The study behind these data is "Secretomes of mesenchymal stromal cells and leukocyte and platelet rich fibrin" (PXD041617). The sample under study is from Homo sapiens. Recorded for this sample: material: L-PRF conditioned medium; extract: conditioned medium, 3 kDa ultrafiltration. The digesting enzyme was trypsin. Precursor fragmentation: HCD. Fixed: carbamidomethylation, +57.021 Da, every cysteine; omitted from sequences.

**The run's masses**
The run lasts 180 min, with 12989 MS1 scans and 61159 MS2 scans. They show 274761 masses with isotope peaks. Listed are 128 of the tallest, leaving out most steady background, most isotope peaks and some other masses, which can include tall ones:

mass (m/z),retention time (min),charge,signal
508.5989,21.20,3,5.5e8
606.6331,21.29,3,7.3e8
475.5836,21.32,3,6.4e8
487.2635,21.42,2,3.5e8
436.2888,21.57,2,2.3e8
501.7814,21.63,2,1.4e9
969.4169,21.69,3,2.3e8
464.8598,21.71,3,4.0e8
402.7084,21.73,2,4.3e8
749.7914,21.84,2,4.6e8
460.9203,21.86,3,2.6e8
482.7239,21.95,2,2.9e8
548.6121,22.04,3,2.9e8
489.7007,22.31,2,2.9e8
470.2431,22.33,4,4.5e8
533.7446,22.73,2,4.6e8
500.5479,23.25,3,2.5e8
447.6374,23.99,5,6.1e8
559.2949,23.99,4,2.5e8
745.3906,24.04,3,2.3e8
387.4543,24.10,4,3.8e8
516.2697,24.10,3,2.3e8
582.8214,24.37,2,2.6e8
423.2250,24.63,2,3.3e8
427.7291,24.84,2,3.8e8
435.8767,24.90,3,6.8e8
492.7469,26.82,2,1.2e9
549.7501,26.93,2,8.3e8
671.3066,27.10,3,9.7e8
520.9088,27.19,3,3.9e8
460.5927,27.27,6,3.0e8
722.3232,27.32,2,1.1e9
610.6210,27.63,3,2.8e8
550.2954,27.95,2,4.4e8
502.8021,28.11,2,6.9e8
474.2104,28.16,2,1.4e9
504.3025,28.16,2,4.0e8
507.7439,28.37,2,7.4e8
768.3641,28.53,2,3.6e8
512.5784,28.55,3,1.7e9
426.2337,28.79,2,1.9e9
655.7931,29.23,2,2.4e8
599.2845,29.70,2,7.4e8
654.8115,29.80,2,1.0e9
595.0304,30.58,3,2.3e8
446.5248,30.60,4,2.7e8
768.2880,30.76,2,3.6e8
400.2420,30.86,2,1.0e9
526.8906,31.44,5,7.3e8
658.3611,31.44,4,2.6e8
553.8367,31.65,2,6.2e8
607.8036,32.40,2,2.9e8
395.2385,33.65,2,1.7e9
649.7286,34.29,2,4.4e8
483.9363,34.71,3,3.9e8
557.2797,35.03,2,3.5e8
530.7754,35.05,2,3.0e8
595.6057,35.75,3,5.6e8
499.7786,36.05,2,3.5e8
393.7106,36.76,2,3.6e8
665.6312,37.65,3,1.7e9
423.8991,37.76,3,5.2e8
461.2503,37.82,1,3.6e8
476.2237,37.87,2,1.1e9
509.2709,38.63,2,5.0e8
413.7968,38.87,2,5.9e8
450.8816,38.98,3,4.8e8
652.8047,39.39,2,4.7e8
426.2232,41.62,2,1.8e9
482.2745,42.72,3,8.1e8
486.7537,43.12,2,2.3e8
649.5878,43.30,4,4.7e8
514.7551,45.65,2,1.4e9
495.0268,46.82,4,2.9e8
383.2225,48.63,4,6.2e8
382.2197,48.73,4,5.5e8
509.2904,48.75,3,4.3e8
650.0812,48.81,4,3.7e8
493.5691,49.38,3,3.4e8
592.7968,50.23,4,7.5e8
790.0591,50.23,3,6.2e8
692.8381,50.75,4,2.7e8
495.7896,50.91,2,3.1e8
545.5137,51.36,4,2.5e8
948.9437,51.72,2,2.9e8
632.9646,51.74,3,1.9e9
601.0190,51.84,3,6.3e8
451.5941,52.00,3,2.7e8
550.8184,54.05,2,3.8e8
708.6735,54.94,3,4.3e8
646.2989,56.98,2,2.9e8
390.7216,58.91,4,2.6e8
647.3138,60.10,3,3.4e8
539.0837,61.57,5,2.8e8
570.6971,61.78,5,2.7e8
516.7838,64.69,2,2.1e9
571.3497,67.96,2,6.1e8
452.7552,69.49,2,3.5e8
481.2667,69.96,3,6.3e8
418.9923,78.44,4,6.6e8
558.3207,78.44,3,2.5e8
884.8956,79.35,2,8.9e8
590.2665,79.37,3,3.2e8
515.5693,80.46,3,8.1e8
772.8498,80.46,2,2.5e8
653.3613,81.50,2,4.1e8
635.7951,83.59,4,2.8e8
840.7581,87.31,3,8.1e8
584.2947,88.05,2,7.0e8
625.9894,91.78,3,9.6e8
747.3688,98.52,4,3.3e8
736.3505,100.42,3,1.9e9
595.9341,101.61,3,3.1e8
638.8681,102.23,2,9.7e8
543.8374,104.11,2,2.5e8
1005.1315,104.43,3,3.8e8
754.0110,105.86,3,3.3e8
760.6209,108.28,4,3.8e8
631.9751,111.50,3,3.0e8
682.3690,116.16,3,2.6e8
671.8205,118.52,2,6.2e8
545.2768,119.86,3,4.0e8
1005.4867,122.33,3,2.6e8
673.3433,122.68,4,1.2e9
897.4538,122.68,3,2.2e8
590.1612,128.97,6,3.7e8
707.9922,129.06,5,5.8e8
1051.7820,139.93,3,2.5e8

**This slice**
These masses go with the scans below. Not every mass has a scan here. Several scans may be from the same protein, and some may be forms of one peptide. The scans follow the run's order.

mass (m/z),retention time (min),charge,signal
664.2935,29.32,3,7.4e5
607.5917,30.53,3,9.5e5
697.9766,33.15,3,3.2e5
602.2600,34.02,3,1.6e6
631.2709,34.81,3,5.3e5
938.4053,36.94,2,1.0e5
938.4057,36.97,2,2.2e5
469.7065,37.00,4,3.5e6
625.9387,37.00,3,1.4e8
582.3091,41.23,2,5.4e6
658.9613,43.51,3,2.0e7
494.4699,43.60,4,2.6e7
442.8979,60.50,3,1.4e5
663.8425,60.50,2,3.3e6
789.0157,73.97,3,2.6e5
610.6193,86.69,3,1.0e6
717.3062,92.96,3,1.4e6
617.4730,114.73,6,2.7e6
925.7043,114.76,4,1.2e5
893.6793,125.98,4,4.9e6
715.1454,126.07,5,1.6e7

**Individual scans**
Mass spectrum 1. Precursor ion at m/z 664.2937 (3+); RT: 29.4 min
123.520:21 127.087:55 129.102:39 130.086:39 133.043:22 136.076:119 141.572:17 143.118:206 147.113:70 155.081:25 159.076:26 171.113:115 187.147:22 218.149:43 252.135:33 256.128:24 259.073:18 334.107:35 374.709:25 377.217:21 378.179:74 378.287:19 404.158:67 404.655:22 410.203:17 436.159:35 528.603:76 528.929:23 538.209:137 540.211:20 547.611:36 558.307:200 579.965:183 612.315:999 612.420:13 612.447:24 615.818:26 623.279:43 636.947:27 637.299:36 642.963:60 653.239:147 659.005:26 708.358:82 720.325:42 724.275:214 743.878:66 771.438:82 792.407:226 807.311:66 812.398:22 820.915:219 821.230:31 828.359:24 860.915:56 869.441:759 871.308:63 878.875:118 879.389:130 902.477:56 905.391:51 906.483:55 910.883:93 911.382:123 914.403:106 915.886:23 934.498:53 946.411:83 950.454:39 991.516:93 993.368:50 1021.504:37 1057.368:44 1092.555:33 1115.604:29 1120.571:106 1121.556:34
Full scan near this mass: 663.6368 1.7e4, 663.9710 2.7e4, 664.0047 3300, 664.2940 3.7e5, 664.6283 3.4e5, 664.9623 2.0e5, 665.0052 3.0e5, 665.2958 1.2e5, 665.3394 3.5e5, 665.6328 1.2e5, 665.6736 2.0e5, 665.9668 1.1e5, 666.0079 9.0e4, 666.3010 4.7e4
Ranked matches:
  VATLRETYGEM(ox)ADCCAK - almost certain
Marked peaks:
- y1, 147.113
- y2, 218.149
- y3, 378.179
- y4, 538.209
- y5, 653.239
- y6, 724.275
- y7, 871.308
- y7++, 436.159
- y9, 1057.368
- y15++, 910.883
- y16++, 946.411
- b2, 171.113
- b7, 771.438
- b8, 934.498
- b9, 991.516
- b10, 1120.571
- y1-H2O, 129.102
- y1-NH3, 130.086
- y7-CH4SO, 807.311
- y7-CH4SO++, 404.158
- y16-CH4SO++, 914.403
- b7-H2O++, 377.217
- a2, 143.118
- p-CH4SO+++, 642.963
- internal GEM(ox), 334.107
- immonium C(cam), 133.043
- immonium Y, 136.076
- y15++ M+1, 911.382

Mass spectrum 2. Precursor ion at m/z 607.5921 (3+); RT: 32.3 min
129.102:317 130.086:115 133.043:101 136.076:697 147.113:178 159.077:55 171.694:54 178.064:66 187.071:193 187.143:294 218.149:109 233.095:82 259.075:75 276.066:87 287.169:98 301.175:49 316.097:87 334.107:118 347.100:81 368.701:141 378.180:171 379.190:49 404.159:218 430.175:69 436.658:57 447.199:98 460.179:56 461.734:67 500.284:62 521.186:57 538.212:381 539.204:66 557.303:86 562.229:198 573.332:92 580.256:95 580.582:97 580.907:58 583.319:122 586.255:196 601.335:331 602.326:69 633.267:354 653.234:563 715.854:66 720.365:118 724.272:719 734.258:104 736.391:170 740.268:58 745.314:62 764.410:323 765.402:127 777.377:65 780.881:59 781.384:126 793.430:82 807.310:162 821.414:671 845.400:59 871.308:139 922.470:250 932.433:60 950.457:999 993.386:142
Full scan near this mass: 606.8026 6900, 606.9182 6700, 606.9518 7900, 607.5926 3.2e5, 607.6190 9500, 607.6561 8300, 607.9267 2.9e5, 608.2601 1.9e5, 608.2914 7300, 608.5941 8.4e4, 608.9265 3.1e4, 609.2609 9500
Against scan 1, the neutral mass is about 170.10 Da lighter. Recurring here: scan 1's y1, y2, y3, y4, y5, y6 and y7. Moved by the same mass: that scan's b7 to 601.335 (b5 here), b9 to 821.414 (b7 here), b10 to 950.457 (b8 here).
Ranked matches:
  TLRETYGEM(ox)ADCCAK - almost certain
Marked peaks:
- y1, 147.113
- y2, 218.149
- y3, 378.180
- y4, 538.212
- y5, 653.234
- y6, 724.272
- y7, 871.308
- b4, 500.284
- b5, 601.335
- b5++, 301.175
- b7, 821.414
- b8, 950.457
- y1-H2O, 129.102
- y1-NH3, 130.086
- y4-NH3, 521.186
- y7-CH4SO, 807.310
- b5-H2O, 583.319
- b8-H2O, 932.433
- b11-H2O++, 633.267
- a2, 187.143
- a5, 573.332
- p-CH4SO+++, 586.255
- internal GE-CO, 159.077
- internal GE, 187.071
- internal DC, 276.066
- internal GEM(ox)-H2O, 316.097
- internal GEM(ox), 334.107
- internal ADC, 347.100
- immonium C(cam), 133.043
- immonium Y, 136.076

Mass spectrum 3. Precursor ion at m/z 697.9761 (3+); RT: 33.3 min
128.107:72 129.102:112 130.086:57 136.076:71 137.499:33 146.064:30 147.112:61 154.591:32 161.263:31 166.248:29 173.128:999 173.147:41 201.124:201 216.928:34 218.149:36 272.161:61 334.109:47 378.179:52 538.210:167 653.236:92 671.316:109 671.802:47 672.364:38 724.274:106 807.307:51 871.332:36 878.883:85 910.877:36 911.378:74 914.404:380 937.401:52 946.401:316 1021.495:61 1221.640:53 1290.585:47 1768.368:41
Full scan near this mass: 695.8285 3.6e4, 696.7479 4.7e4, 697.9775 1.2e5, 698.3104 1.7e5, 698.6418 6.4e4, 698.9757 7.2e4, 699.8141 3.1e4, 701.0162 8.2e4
Compared with scan 1, the neutral mass is about 101.05 Da heavier. The peaks in common include scan 1's y1, y2, y3, y4, y5, y6, y15++ and y16++. Moved by the same mass: scan 1's b2 to 272.161 (b3 here).
Ranked matches:
  TVATLRETYGEM(ox)ADCCAK - highly likely
Marked peaks:
- y1, 147.112
- y2, 218.149
- y3, 378.179
- y4, 538.210
- y5, 653.236
- y6, 724.274
- y15++, 910.877
- y16++, 946.401
- b2, 201.124
- b3, 272.161
- y1-H2O, 129.102
- y1-NH3, 130.086
- y7-CH4SO, 807.307
- y15-CH4SO++, 878.883
- y16-CH4SO++, 914.404
- y16-H2O++, 937.401
- a2, 173.128
- internal GEM(ox), 334.109
- immonium Y, 136.076
- y15++ M+1, 911.378

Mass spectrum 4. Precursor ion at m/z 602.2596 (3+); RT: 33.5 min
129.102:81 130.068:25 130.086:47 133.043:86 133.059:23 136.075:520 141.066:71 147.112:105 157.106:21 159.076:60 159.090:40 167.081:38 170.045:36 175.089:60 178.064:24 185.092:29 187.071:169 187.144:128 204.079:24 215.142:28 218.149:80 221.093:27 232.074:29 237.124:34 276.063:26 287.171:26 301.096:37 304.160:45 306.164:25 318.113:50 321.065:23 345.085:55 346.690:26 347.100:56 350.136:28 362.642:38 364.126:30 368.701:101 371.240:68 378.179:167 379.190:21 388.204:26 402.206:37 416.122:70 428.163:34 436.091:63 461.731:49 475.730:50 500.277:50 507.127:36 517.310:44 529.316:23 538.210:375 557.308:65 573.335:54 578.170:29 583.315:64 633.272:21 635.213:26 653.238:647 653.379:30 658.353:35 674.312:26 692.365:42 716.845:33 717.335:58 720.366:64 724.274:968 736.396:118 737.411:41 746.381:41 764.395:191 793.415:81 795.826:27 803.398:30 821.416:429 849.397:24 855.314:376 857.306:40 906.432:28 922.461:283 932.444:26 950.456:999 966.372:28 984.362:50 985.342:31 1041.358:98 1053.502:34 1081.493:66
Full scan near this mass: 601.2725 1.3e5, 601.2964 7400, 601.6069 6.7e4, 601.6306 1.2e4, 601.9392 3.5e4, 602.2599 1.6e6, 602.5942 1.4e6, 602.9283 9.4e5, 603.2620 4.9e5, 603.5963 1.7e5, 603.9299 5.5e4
Against scan 2, the neutral mass is about 16.00 Da lighter. Recurring here: that scan's b7, b8, y1, y2, y3, y4, y5 and y6. Shifted by that mass: that scan's y7 to 855.314.
Ranked matches:
  TLRETYGEMADCCAK - almost certain
Marked peaks:
- y1, 147.112
- y2, 218.149
- y3, 378.179
- y4, 538.210
- y5, 653.238
- y6, 724.274
- y6++, 362.642
- y7, 855.314
- y7++, 428.163
- y8, 984.362
- y13++, 795.826
- b2, 215.142
- b3, 371.240
- b4, 500.277
- b6, 764.395
- b7, 821.416
- b8, 950.456
- b8++, 475.730
- b9, 1081.493
- y1-H2O, 129.102
- y1-NH3, 130.086
- y5-H2O++, 318.113
- b5-H2O, 583.315
- b6-H2O, 746.381
- b7-H2O, 803.398
- b7-H2O++, 402.206
- b8-H2O, 932.444
- a2, 187.144
- a6, 736.396
- a7, 793.415
- a8, 922.461
- a9, 1053.502
- internal GE-CO, 159.076
- internal GE, 187.071
- internal CA-CO, 204.079
- internal YG, 221.093
- internal CA, 232.074
- internal DC, 276.063
- internal ADC, 347.100
- internal YGE, 350.136
- immonium C(cam), 133.043
- immonium Y, 136.075

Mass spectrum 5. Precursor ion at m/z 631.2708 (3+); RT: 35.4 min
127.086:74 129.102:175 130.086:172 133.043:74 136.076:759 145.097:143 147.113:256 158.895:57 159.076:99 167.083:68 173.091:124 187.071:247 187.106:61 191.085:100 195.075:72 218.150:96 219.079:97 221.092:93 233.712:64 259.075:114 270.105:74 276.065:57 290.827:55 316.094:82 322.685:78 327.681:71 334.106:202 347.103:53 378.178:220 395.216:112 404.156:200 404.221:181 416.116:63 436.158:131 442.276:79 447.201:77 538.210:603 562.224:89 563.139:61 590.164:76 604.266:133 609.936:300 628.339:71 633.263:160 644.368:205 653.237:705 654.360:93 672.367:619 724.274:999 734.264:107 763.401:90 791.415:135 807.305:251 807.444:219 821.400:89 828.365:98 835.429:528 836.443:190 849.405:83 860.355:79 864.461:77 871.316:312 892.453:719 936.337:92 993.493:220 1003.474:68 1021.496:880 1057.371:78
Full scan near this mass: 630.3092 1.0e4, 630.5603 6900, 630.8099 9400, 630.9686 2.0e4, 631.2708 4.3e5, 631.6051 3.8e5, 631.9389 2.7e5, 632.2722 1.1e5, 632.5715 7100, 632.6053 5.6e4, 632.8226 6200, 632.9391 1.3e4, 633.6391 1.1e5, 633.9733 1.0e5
Relative to scan 2, the neutral mass is about 71.04 Da heavier. Recurring here: scan 2's y1, y2, y3, y4, y5, y6 and y7. Shifted by that mass: scan 2's b5 to 672.367 (b6 here), b7 to 892.453 (b8 here), b8 to 1021.496 (b9 here).
Ranked matches:
  ATLRETYGEM(ox)ADCCAK - almost certain
Marked peaks:
- y1, 147.113
- y2, 218.150
- y3, 378.178
- y4, 538.210
- y5, 653.237
- y6, 724.274
- y7, 871.316
- y7++, 436.158
- y9, 1057.371
- y14++, 860.355
- b2, 173.091
- b4, 442.276
- b6, 672.367
- b7, 835.429
- b8, 892.453
- b9, 1021.496
- y1-H2O, 129.102
- y1-NH3, 130.086
- y7-CH4SO++, 404.156
- y14-CH4SO++, 828.365
- b6-H2O, 654.360
- b6-H2O++, 327.681
- b9-H2O, 1003.474
- a2, 145.097
- a6, 644.368
- a8, 864.461
- a9, 993.493
- p-CH4SO+++, 609.936
- internal GE-CO, 159.076
- internal GE, 187.071
- internal M(ox)A-CO, 191.085
- internal M(ox)A, 219.079
- internal YG, 221.092
- internal DC, 276.065
- internal GEM(ox)-H2O, 316.094
- internal GEM(ox), 334.106
- internal ADC, 347.103
- immonium C(cam), 133.043
- immonium Y, 136.076

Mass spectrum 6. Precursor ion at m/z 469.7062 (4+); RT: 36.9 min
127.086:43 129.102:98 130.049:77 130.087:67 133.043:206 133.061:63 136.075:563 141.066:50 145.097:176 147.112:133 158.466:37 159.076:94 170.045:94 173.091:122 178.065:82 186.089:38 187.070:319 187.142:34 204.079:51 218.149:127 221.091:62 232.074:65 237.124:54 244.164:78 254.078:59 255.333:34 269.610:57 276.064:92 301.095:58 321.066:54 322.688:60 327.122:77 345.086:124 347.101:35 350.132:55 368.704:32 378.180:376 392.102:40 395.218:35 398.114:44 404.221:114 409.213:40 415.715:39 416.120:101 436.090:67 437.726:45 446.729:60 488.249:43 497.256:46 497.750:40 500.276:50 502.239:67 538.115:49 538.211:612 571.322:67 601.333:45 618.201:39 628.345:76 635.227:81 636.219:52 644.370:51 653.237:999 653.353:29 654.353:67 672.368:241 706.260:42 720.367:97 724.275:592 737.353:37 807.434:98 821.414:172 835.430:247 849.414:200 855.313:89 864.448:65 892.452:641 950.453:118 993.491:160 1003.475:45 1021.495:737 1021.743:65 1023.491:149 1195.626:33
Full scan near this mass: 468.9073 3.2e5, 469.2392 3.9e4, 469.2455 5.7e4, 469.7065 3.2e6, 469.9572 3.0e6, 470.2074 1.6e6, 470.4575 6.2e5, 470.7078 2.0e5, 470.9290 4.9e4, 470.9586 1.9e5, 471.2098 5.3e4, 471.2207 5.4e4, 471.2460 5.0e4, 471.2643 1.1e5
Compared with scan 5, the neutral mass is about 15.99 Da lighter. The peaks in common include scan 5's b8, b9, y1, y2, y3, y4, y5 and y6. Shifted by that mass: scan 5's y7 to 855.313.
Ranked matches:
  ATLRETYGEMADCCAK - almost certain
Marked peaks:
- y1, 147.112
- y2, 218.149
- y3, 378.180
- y4, 538.211
- y4++, 269.610
- y5, 653.237
- y5++, 327.122
- y6, 724.275
- y7, 855.313
- b2, 173.091
- b5, 571.322
- b6, 672.368
- b7, 835.430
- b8, 892.452
- b8++, 446.729
- b9, 1021.495
- y1-H2O, 129.102
- y1-NH3, 130.087
- y5-H2O, 635.227
- y6-H2O, 706.260
- b6-H2O, 654.353
- b7-H2O++, 409.213
- b8-H2O++, 437.726
- b9-H2O, 1003.475
- a2, 145.097
- a6, 644.370
- a7, 807.434
- internal GE-CO, 159.076
- internal GE, 187.070
- internal CA-CO, 204.079
- internal YG, 221.091
- internal CA, 232.074
- internal DC, 276.064
- internal CC, 321.066
- internal ADC, 347.101
- internal YGE, 350.132
- immonium C(cam), 133.043
- immonium Y, 136.075

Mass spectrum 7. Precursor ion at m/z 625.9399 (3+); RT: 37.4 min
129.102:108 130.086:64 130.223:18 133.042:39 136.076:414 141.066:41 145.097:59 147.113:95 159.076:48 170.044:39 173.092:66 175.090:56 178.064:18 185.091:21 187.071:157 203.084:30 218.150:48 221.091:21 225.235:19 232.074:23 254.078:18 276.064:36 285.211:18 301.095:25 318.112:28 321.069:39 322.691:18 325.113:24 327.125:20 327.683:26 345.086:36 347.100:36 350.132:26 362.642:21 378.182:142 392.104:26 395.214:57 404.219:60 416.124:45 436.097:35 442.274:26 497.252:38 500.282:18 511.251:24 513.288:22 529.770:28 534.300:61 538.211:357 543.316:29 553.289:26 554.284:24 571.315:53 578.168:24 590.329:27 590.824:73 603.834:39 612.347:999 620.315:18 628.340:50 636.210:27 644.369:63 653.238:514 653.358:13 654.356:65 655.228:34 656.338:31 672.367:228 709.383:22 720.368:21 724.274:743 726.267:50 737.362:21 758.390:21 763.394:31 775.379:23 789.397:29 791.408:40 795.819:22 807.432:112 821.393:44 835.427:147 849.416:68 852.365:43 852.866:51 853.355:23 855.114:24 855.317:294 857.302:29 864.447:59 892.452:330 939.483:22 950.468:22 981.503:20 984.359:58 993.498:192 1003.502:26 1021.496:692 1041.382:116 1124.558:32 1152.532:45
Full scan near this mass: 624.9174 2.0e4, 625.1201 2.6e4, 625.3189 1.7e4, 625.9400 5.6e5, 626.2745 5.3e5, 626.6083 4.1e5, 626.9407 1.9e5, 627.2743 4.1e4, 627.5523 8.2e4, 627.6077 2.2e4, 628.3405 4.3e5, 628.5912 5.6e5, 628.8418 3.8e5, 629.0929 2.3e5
Same neutral mass as scan 6, in a different charge state and at about the same time. Shared peaks include that scan's y1, y2, y3, y4, y5, y5++, y6 and y7.
Ranked matches:
  ATLRETYGEMADCCAK - almost certain
Marked peaks:
- y1, 147.113
- y2, 218.150
- y3, 378.182
- y4, 538.211
- y5, 653.238
- y5++, 327.125
- y6, 724.274
- y6++, 362.642
- y7, 855.317
- y8, 984.359
- y9, 1041.382
- y13++, 795.819
- y14++, 852.365
- b2, 173.092
- b4, 442.274
- b5, 571.315
- b6, 672.367
- b7, 835.427
- b8, 892.452
- b9, 1021.496
- b9++, 511.251
- b10, 1152.532
- y1-H2O, 129.102
- y1-NH3, 130.086
- y5-NH3, 636.210
- b6-H2O, 654.356
- b6-H2O++, 327.683
- a2, 145.097
- a6, 644.369
- a7, 807.432
- a9, 993.498
- internal GE-CO, 159.076
- internal MA-CO, 175.090
- internal GE, 187.071
- internal MA, 203.084
- internal YG, 221.091
- internal CA, 232.074
- internal DC, 276.064
- internal GEM, 318.112
- internal CC, 321.069
- internal ADC, 347.100
- internal YGE, 350.132
- internal CCA, 392.104
- internal DCC, 436.097
- internal TLRE, 500.282
- immonium C(cam), 133.042
- immonium Y, 136.076
- y14++ M+1, 852.866

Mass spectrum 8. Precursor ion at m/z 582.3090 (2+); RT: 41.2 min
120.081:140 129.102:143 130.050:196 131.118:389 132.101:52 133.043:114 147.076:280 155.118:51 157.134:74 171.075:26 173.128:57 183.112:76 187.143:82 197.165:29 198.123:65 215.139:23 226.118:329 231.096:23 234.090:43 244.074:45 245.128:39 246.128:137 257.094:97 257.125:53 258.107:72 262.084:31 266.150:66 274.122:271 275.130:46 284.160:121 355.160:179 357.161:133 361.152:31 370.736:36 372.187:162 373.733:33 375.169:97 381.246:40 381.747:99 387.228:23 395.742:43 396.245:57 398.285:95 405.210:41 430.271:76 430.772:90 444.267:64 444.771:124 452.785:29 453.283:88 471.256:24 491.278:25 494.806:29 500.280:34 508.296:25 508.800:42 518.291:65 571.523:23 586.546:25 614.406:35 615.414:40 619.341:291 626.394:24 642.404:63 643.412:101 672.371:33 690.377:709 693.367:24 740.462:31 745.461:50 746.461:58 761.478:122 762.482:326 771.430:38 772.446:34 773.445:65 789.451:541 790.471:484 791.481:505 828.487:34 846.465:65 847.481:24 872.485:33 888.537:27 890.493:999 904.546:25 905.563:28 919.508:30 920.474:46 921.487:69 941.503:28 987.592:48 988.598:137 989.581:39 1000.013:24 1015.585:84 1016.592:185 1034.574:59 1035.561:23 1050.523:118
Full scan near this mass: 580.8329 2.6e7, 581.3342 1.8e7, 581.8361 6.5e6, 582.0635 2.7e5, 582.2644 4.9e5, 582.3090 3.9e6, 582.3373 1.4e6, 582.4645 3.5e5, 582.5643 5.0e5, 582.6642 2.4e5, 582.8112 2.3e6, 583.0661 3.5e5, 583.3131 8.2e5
Ranked matches:
  LCTVATLRET - almost certain
Marked peaks:
- y3, 405.210
- y4, 518.291
- y5, 619.341
- y6, 690.377
- y7, 789.451
- y8, 890.493
- y9, 1050.523
- b2, 274.122
- b3, 375.169
- y2-H2O, 231.096
- y4-H2O, 500.280
- y6-H2O, 672.371
- y7-H2O, 771.430
- y8-H2O, 872.485
- b3-H2O, 357.161
- a2, 246.128
- internal CTV, 361.152
- immonium C(cam), 133.043

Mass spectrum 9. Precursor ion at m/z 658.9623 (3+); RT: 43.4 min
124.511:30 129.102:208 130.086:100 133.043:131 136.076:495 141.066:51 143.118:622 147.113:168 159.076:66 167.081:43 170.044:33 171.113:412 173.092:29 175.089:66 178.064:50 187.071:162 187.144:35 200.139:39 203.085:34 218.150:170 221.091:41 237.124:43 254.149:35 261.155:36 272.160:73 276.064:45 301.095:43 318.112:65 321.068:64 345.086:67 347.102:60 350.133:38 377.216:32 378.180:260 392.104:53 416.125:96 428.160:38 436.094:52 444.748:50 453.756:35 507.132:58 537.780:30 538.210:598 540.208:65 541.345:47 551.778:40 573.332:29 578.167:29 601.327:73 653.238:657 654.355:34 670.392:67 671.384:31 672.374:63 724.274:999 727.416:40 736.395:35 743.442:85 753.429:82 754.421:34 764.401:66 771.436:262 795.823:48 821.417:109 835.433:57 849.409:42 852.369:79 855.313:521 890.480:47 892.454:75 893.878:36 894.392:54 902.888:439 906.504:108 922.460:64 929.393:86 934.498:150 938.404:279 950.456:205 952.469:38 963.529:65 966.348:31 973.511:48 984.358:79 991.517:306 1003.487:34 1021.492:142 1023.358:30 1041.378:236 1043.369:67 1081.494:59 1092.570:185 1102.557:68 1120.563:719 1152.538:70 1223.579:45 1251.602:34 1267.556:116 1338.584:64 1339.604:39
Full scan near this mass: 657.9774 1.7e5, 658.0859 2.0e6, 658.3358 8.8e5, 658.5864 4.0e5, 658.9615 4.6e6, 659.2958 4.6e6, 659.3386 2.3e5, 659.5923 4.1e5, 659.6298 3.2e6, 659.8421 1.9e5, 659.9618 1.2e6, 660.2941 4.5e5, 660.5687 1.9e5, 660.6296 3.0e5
Against scan 1, this peptide measures about 15.99 Da lighter. The peaks in common include that scan's b9, b10, y1, y2, y3, y4, y5 and y6. Shifted by that mass, divided by the ion's charge: that scan's y7 to 855.313, y7++ to 428.160, y9 to 1041.378, y15++ to 902.888, y16++ to 938.404.
Ranked matches:
  VATLRETYGEMADCCAK - almost certain
Marked peaks:
- y1, 147.113
- y2, 218.150
- y3, 378.180
- y4, 538.210
- y5, 653.238
- y6, 724.274
- y7, 855.313
- y7++, 428.160
- y8, 984.358
- y9, 1041.378
- y13++, 795.823
- y14++, 852.369
- y15++, 902.888
- y16++, 938.404
- b2, 171.113
- b3, 272.160
- b5, 541.345
- b6, 670.392
- b7, 771.436
- b8, 934.498
- b9, 991.517
- b10, 1120.563
- b11, 1251.602
- y1-H2O, 129.102
- y1-NH3, 130.086
- y2-H2O, 200.139
- y8-H2O, 966.348
- y15-H2O++, 893.878
- y16-H2O++, 929.393
- b3-H2O, 254.149
- b7-H2O, 753.429
- b7-H2O++, 377.216
- b9-H2O, 973.511
- b10-H2O, 1102.557
- b10-H2O++, 551.778
- a2, 143.118
- a7, 743.442
- a8, 906.504
- a9, 963.529
- a10, 1092.570
- internal GE-CO, 159.076
- internal AT, 173.092
- internal MA-CO, 175.089
- internal GE, 187.071
- internal MA, 203.085
- internal YG, 221.091
- internal DC, 276.064
- internal GEM, 318.112
- internal CC, 321.068
- internal ADC, 347.102
- internal YGE, 350.133
- internal CCA, 392.104
- internal DCC, 436.094
- internal ADCC, 507.132
- immonium C(cam), 133.043
- immonium Y, 136.076

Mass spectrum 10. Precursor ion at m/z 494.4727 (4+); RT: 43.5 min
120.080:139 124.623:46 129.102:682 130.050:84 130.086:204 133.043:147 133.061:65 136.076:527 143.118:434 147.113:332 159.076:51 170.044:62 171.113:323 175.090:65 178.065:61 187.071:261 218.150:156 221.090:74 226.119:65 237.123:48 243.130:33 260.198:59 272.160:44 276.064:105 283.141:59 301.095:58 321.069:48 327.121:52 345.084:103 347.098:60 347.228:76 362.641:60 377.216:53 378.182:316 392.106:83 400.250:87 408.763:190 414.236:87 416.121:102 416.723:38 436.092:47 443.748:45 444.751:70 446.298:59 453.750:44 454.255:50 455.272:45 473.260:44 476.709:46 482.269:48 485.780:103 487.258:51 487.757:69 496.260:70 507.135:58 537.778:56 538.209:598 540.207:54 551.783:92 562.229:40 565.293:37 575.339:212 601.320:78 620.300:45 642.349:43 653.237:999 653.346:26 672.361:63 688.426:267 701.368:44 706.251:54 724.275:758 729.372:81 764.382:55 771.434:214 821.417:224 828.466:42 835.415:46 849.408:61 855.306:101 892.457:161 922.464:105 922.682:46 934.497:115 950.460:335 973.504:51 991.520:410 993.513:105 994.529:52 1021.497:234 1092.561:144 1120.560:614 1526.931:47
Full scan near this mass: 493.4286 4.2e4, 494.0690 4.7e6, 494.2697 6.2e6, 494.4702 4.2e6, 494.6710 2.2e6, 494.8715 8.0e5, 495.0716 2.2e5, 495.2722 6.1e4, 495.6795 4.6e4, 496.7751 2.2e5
Same neutral mass as scan 9, in a different charge state and at about the same time. Shared peaks include that scan's b10, y1, y2, y3, y4, y5, y6 and y7.
Ranked matches:
  VATLRETYGEMADCCAK - almost certain
Marked peaks:
- y1, 147.113
- y2, 218.150
- y3, 378.182
- y4, 538.209
- y5, 653.237
- y5++, 327.121
- y6, 724.275
- y6++, 362.641
- y7, 855.306
- b2, 171.113
- b3, 272.160
- b7, 771.434
- b8, 934.497
- b9, 991.520
- b9++, 496.260
- b10, 1120.560
- y1-H2O, 129.102
- y1-NH3, 130.086
- b7-H2O++, 377.216
- b9-H2O, 973.504
- b9-H2O++, 487.258
- b10-H2O++, 551.783
- a2, 143.118
- a10, 1092.561
- internal GE-CO, 159.076
- internal GE, 187.071
- internal YG, 221.090
- internal DC, 276.064
- internal CC, 321.069
- internal CCA, 392.106
- internal DCC, 436.092
- internal ADCC, 507.135
- immonium C(cam), 133.043
- immonium Y, 136.076

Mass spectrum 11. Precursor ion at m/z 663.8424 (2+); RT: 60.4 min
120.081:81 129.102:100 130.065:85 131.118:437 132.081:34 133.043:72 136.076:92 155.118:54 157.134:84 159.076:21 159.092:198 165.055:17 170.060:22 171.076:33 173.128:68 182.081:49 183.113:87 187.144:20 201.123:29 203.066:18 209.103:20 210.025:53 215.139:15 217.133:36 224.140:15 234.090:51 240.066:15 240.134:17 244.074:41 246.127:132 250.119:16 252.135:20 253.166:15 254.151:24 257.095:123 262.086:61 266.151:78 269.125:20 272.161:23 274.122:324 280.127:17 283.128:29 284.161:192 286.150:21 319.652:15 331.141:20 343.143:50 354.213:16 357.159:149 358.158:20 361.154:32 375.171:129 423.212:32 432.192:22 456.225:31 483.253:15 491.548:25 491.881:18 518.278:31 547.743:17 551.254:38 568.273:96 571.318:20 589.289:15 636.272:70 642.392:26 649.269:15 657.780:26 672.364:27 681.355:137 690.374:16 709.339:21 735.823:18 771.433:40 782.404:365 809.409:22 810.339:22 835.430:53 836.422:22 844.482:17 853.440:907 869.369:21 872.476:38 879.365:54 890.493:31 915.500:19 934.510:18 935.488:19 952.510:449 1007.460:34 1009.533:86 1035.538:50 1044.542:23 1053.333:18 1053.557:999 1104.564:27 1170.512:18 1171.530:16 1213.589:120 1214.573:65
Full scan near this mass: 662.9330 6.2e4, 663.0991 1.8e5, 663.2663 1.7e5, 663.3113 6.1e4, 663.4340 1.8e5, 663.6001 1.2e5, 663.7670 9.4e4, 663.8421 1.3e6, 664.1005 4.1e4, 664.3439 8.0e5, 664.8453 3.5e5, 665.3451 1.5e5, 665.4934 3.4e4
Against scan 8, this peptide measures about 163.07 Da heavier. Shared peaks include scan 8's b2 and b3. Shifted by that mass: scan 8's y3 to 568.273 (y4 here), y4 to 681.355 (y5 here), y5 to 782.404 (y6 here), y6 to 853.440 (y7 here), y7 to 952.510 (y8 here).
Ranked matches:
  LCTVATLRETY - almost certain
Marked peaks:
- y1, 182.081
- y2, 283.128
- y4, 568.273
- y5, 681.355
- y6, 782.404
- y7, 853.440
- y8, 952.510
- y9, 1053.557
- y10, 1213.589
- b2, 274.122
- b3, 375.171
- b8, 915.500
- b9, 1044.542
- y7-H2O, 835.430
- y7-NH3, 836.422
- y8-H2O, 934.510
- y8-NH3, 935.488
- y9-H2O, 1035.538
- y9-H2O++, 518.278
- b3-H2O, 357.159
- b4-H2O, 456.225
- a2, 246.127
- internal TV-CO, 173.128
- internal TV-H2O, 183.113
- internal TL-CO, 187.144
- internal TV, 201.123
- internal TL, 215.139
- internal CT-CO, 234.090
- internal CT-H2O, 244.074
- internal TVA-H2O, 254.151
- internal CT, 262.086
- internal TVA, 272.161
- internal RE, 286.150
- internal CTV-H2O, 343.143
- internal CTV, 361.154
- internal CTVA, 432.192
- immonium C(cam), 133.043
- immonium Y, 136.076

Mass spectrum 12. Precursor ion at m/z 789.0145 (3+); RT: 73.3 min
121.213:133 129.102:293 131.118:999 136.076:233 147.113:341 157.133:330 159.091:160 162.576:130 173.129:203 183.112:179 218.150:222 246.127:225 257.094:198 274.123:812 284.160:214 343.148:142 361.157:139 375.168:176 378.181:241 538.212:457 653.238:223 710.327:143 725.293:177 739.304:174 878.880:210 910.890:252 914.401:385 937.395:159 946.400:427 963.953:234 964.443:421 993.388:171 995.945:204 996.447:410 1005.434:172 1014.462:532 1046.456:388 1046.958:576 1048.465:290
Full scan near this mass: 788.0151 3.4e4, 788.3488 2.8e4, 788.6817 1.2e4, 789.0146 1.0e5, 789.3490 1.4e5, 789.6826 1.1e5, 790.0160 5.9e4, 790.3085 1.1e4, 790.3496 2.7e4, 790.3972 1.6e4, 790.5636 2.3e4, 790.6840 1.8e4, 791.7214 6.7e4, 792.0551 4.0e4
Compared with scan 3, this peptide measures about 273.12 Da heavier. The peaks in common include that scan's y1, y2, y3, y4, y5, y15++ and y16++.
Ranked matches:
  LCTVATLRETYGEM(ox)ADCCAK - highly likely
Marked peaks:
- y1, 147.113
- y2, 218.150
- y3, 378.181
- y4, 538.212
- y5, 653.238
- y15++, 910.890
- y16++, 946.400
- y17++, 995.945
- y18++, 1046.456
- b2, 274.123
- b3, 375.168
- b16++, 914.401
- y1-H2O, 129.102
- y3-NH3, 361.157
- y15-CH4SO++, 878.880
- y16-H2O++, 937.395
- y18-CH4SO++, 1014.462
- a2, 246.127
- immonium Y, 136.076
- y17++ M+1, 996.447
- y18++ M+1, 1046.958

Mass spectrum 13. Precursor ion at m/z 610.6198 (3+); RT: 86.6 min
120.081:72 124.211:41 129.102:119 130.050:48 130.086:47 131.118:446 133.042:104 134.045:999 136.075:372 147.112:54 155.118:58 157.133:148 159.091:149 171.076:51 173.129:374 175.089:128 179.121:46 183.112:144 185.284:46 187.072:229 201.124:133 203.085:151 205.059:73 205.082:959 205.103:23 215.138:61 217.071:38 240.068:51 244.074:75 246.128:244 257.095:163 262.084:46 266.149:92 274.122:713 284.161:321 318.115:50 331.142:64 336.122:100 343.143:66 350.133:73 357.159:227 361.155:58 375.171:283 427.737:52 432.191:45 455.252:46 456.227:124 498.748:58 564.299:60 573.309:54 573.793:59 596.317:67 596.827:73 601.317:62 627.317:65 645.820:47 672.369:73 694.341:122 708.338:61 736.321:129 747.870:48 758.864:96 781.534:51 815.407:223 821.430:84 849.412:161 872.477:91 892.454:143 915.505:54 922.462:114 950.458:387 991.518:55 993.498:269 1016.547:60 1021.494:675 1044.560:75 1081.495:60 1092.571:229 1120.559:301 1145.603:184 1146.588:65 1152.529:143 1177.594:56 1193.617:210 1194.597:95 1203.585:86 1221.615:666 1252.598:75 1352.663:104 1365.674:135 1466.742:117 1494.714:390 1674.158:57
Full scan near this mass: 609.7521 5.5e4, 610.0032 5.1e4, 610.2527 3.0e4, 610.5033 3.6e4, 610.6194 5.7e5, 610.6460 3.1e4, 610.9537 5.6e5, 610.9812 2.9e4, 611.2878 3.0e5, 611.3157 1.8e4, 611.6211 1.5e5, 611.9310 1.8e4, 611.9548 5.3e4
Against scan 11, the neutral mass is about 503.17 Da heavier. Shared peaks include scan 11's b2, b3, b8 and b9.
Ranked matches:
  LCTVATLRETYGEMAD - almost certain
Marked peaks:
- y1, 134.045
- y2, 205.082
- y3, 336.122
- b2, 274.122
- b3, 375.171
- b8, 915.505
- b9, 1044.560
- b10, 1145.603
- b10++, 573.309
- b12, 1365.674
- b13, 1494.714
- b13++, 747.870
- y2-H2O, 187.072
- y3-H2O, 318.115
- b3-H2O, 357.159
- b4-H2O, 456.227
- b10-H2O++, 564.299
- b11-H2O++, 645.820
- a2, 246.128
- internal CTV-H2O, 343.143
- internal YGE, 350.133
- internal CTV, 361.155
- internal CTVA, 432.191
- immonium C(cam), 133.042
- immonium Y, 136.075

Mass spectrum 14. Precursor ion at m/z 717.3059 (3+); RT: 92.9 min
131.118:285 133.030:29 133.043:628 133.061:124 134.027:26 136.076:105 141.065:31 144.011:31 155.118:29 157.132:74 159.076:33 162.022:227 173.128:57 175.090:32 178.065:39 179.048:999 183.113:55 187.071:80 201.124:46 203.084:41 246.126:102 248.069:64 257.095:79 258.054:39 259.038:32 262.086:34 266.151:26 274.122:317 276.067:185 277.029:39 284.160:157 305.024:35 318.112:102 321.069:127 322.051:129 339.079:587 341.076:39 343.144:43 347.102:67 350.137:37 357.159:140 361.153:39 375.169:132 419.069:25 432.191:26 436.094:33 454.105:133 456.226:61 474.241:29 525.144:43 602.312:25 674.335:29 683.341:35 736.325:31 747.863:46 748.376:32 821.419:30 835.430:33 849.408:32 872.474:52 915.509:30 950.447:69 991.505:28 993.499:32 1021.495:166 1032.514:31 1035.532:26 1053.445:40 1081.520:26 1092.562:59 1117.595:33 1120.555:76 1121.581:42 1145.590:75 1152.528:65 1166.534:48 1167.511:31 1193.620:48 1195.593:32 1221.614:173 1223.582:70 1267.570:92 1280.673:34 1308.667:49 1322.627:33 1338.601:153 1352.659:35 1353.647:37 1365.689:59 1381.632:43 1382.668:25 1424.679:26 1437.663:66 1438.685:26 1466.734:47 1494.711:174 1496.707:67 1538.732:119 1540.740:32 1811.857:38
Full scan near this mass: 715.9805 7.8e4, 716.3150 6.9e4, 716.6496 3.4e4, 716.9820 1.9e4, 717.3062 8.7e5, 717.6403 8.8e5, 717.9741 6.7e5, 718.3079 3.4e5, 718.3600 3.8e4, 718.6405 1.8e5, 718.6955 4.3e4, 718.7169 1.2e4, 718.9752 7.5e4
Against scan 13, the neutral mass is about 320.06 Da heavier. Recurring here: scan 13's b2, b3, b8, b10, b12, b13 and b13++. Shifted by that mass: scan 13's y1 to 454.105 (y3 here), y2 to 525.144 (y4 here).
Ranked matches:
  LCTVATLRETYGEMADCC - almost certain
Marked peaks:
- y1, 179.048
- y2, 339.079
- y3, 454.105
- y4, 525.144
- b2, 274.122
- b3, 375.169
- b4, 474.241
- b8, 915.509
- b10, 1145.590
- b11, 1308.667
- b12, 1365.689
- b12++, 683.341
- b13, 1494.711
- b13++, 747.863
- b16, 1811.857
- y2-H2O, 321.069
- y3-H2O, 436.094
- b3-H2O, 357.159
- b4-H2O, 456.226
- b12-H2O++, 674.335
- a2, 246.126
- a10, 1117.595
- a11, 1280.673
- a13, 1466.734
- internal GEM, 318.112
- internal CTV-H2O, 343.144
- internal ADC, 347.102
- internal YGE, 350.137
- internal CTV, 361.153
- internal CTVA, 432.191
- immonium C(cam), 133.043
- immonium Y, 136.076

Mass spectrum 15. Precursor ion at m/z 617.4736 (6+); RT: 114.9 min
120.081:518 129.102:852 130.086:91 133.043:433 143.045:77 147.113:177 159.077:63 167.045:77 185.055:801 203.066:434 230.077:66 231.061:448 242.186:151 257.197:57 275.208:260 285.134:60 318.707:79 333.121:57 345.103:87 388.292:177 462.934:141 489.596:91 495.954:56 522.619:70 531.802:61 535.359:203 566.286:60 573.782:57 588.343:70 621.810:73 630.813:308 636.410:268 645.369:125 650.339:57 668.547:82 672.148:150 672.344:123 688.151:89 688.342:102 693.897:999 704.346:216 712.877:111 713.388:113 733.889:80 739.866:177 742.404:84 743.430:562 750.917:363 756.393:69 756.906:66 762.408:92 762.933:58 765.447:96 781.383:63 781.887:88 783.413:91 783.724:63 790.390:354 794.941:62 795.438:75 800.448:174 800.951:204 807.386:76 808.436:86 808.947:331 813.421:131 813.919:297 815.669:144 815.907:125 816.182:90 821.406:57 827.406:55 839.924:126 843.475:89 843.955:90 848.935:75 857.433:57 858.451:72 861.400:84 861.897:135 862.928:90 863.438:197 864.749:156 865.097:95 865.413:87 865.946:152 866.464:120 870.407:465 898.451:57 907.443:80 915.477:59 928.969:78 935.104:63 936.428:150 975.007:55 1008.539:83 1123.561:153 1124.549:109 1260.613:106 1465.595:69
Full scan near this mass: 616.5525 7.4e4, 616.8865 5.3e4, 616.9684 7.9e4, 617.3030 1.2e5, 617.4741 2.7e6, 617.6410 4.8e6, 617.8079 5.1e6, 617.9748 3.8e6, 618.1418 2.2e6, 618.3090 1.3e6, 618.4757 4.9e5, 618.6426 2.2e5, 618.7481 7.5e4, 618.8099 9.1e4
Ranked matches:
  DDNPNLPRLVRPEVDVMCTAFHDNEETFLKK - almost certain
Marked peaks:
- y1, 147.113
- y2, 275.208
- y3, 388.292
- y4, 535.359
- y5, 636.410
- y5++, 318.707
- y6, 765.447
- y8, 1008.539
- y9, 1123.561
- y10, 1260.613
- y10++, 630.813
- y11++, 704.346
- y12++, 739.866
- y13++, 790.390
- y14++, 870.407
- b2, 231.061
- b3, 345.103
- b14++, 808.436
- b15++, 865.946
- b16++, 915.477
- y1-H2O, 129.102
- y1-NH3, 130.086
- y2-H2O, 257.197
- y10-H2O++, 621.810
- y13-H2O++, 781.383
- y14-H2O++, 861.400
- y14-NH3++, 861.897
- b15-NH3++, 857.433
- a2, 203.066
- internal CTA, 333.121
- immonium F, 120.081
- immonium C(cam), 133.043
- y13-H2O++ M+1, 781.887

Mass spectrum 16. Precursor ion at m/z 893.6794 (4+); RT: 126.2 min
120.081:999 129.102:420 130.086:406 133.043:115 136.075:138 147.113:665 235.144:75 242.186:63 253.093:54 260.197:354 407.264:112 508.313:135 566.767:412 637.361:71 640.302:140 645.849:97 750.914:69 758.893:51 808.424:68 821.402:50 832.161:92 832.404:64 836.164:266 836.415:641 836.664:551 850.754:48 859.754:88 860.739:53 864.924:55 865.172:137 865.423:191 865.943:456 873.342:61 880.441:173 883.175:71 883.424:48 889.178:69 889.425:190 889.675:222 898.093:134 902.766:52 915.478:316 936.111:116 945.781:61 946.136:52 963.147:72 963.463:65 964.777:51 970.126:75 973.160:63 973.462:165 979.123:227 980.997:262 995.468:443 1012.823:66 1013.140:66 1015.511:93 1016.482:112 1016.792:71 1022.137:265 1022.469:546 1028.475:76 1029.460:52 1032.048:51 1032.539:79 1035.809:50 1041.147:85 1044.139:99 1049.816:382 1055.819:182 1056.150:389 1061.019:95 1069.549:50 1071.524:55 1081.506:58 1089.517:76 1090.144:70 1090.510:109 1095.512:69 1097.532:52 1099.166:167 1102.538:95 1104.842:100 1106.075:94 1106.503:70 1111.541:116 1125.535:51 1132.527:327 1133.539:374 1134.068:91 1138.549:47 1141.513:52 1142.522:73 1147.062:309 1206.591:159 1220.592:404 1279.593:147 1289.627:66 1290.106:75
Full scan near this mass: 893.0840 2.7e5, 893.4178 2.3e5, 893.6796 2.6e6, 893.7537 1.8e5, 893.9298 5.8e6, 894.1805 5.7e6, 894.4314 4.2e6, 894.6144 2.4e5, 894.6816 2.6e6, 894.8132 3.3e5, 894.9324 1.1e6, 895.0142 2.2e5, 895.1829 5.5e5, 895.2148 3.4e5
Relative to scan 15, this peptide measures about 128.11 Da lighter. The peaks in common include scan 15's b14++, b15++, b16++ and y1. Moved by the same mass, divided by the ion's charge: that scan's y5 to 508.313 (y4 here), y8 to 880.441 (y7 here), y9 to 995.468 (y8 here), y10 to 1132.527 (y9 here), y10++ to 566.767 (y9++ here).
Ranked matches:
  DDNPNLPRLVRPEVDVMCTAFHDNEETFLK - almost certain
Marked peaks:
- y1, 147.113
- y2, 260.197
- y3, 407.264
- y4, 508.313
- y5, 637.361
- y7, 880.441
- y8, 995.468
- y9, 1132.527
- y9++, 566.767
- y10, 1279.593
- y10++, 640.302
- y17++, 1028.475
- y19++, 1141.513
- y28++++, 836.164
- y29++++, 864.924
- b11++, 645.849
- b13++, 758.893
- b14++, 808.424
- b15++, 865.943
- b16++, 915.478
- b17++, 980.997
- b18++, 1061.019
- b19++, 1111.541
- b20++, 1147.062
- b21++, 1220.592
- b22+++, 859.754
- b23+++, 898.093
- b24+++, 936.111
- b25+++, 979.123
- b26+++, 1022.137
- b27+++, 1055.819
- b28+++, 1104.842
- b29+++, 1142.522
- y1-H2O, 129.102
- y1-NH3, 130.086
- y2-H2O, 242.186
- b19-H2O++, 1102.538
- b20-NH3++, 1138.549
- p-H2O++++, 889.178
- p-NH3++++, 889.425
- internal HD, 253.093
- immonium F, 120.081
- immonium C(cam), 133.043
- y28++++ M+1, 836.415
- y28++++ M+2, 836.664
- y29++++ M+1, 865.172
- y29++++ M+2, 865.423
- p-NH3++++ M+1, 889.675
- b26+++ M+1, 1022.469
- b27+++ M+1, 1056.150
- y9 M+1, 1133.539

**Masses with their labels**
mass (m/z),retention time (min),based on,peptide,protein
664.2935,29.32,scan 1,VATLRETYGEM(ox)ADCCAK,ALB
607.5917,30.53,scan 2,TLRETYGEM(ox)ADCCAK,ALB
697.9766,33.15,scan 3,TVATLRETYGEM(ox)ADCCAK,ALB
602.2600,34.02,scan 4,TLRETYGEMADCCAK,ALB
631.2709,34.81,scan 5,ATLRETYGEM(ox)ADCCAK,ALB
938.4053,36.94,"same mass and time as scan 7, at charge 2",ATLRETYGEMADCCAK,ALB
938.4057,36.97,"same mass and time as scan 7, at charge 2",ATLRETYGEMADCCAK,ALB
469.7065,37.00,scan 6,ATLRETYGEMADCCAK,ALB
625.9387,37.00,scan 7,ATLRETYGEMADCCAK,ALB
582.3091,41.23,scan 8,LCTVATLRET,ALB
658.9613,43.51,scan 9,VATLRETYGEMADCCAK,ALB
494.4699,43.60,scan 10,VATLRETYGEMADCCAK,ALB
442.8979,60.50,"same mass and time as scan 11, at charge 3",LCTVATLRETY,ALB
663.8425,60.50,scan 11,LCTVATLRETY,ALB
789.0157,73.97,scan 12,LCTVATLRETYGEM(ox)ADCCAK,ALB
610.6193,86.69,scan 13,LCTVATLRETYGEMAD,ALB
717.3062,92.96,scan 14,LCTVATLRETYGEMADCC,ALB
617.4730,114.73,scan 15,DDNPNLPRLVRPEVDVMCTAFHDNEETFLKK,ALB
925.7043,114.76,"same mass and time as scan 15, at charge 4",DDNPNLPRLVRPEVDVMCTAFHDNEETFLKK,ALB
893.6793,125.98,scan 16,DDNPNLPRLVRPEVDVMCTAFHDNEETFLK,ALB
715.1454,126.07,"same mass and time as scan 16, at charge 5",DDNPNLPRLVRPEVDVMCTAFHDNEETFLK,ALB

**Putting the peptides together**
- Scans 1, 2, 3, 4, 5, 6, 7, 8, 9, 10, 11, 12, 13, 14, 15 and 16: 11 peptides of Albumin (ALB, P02768). These scans cover residues 98-117 and 131-161 of its 609 residues.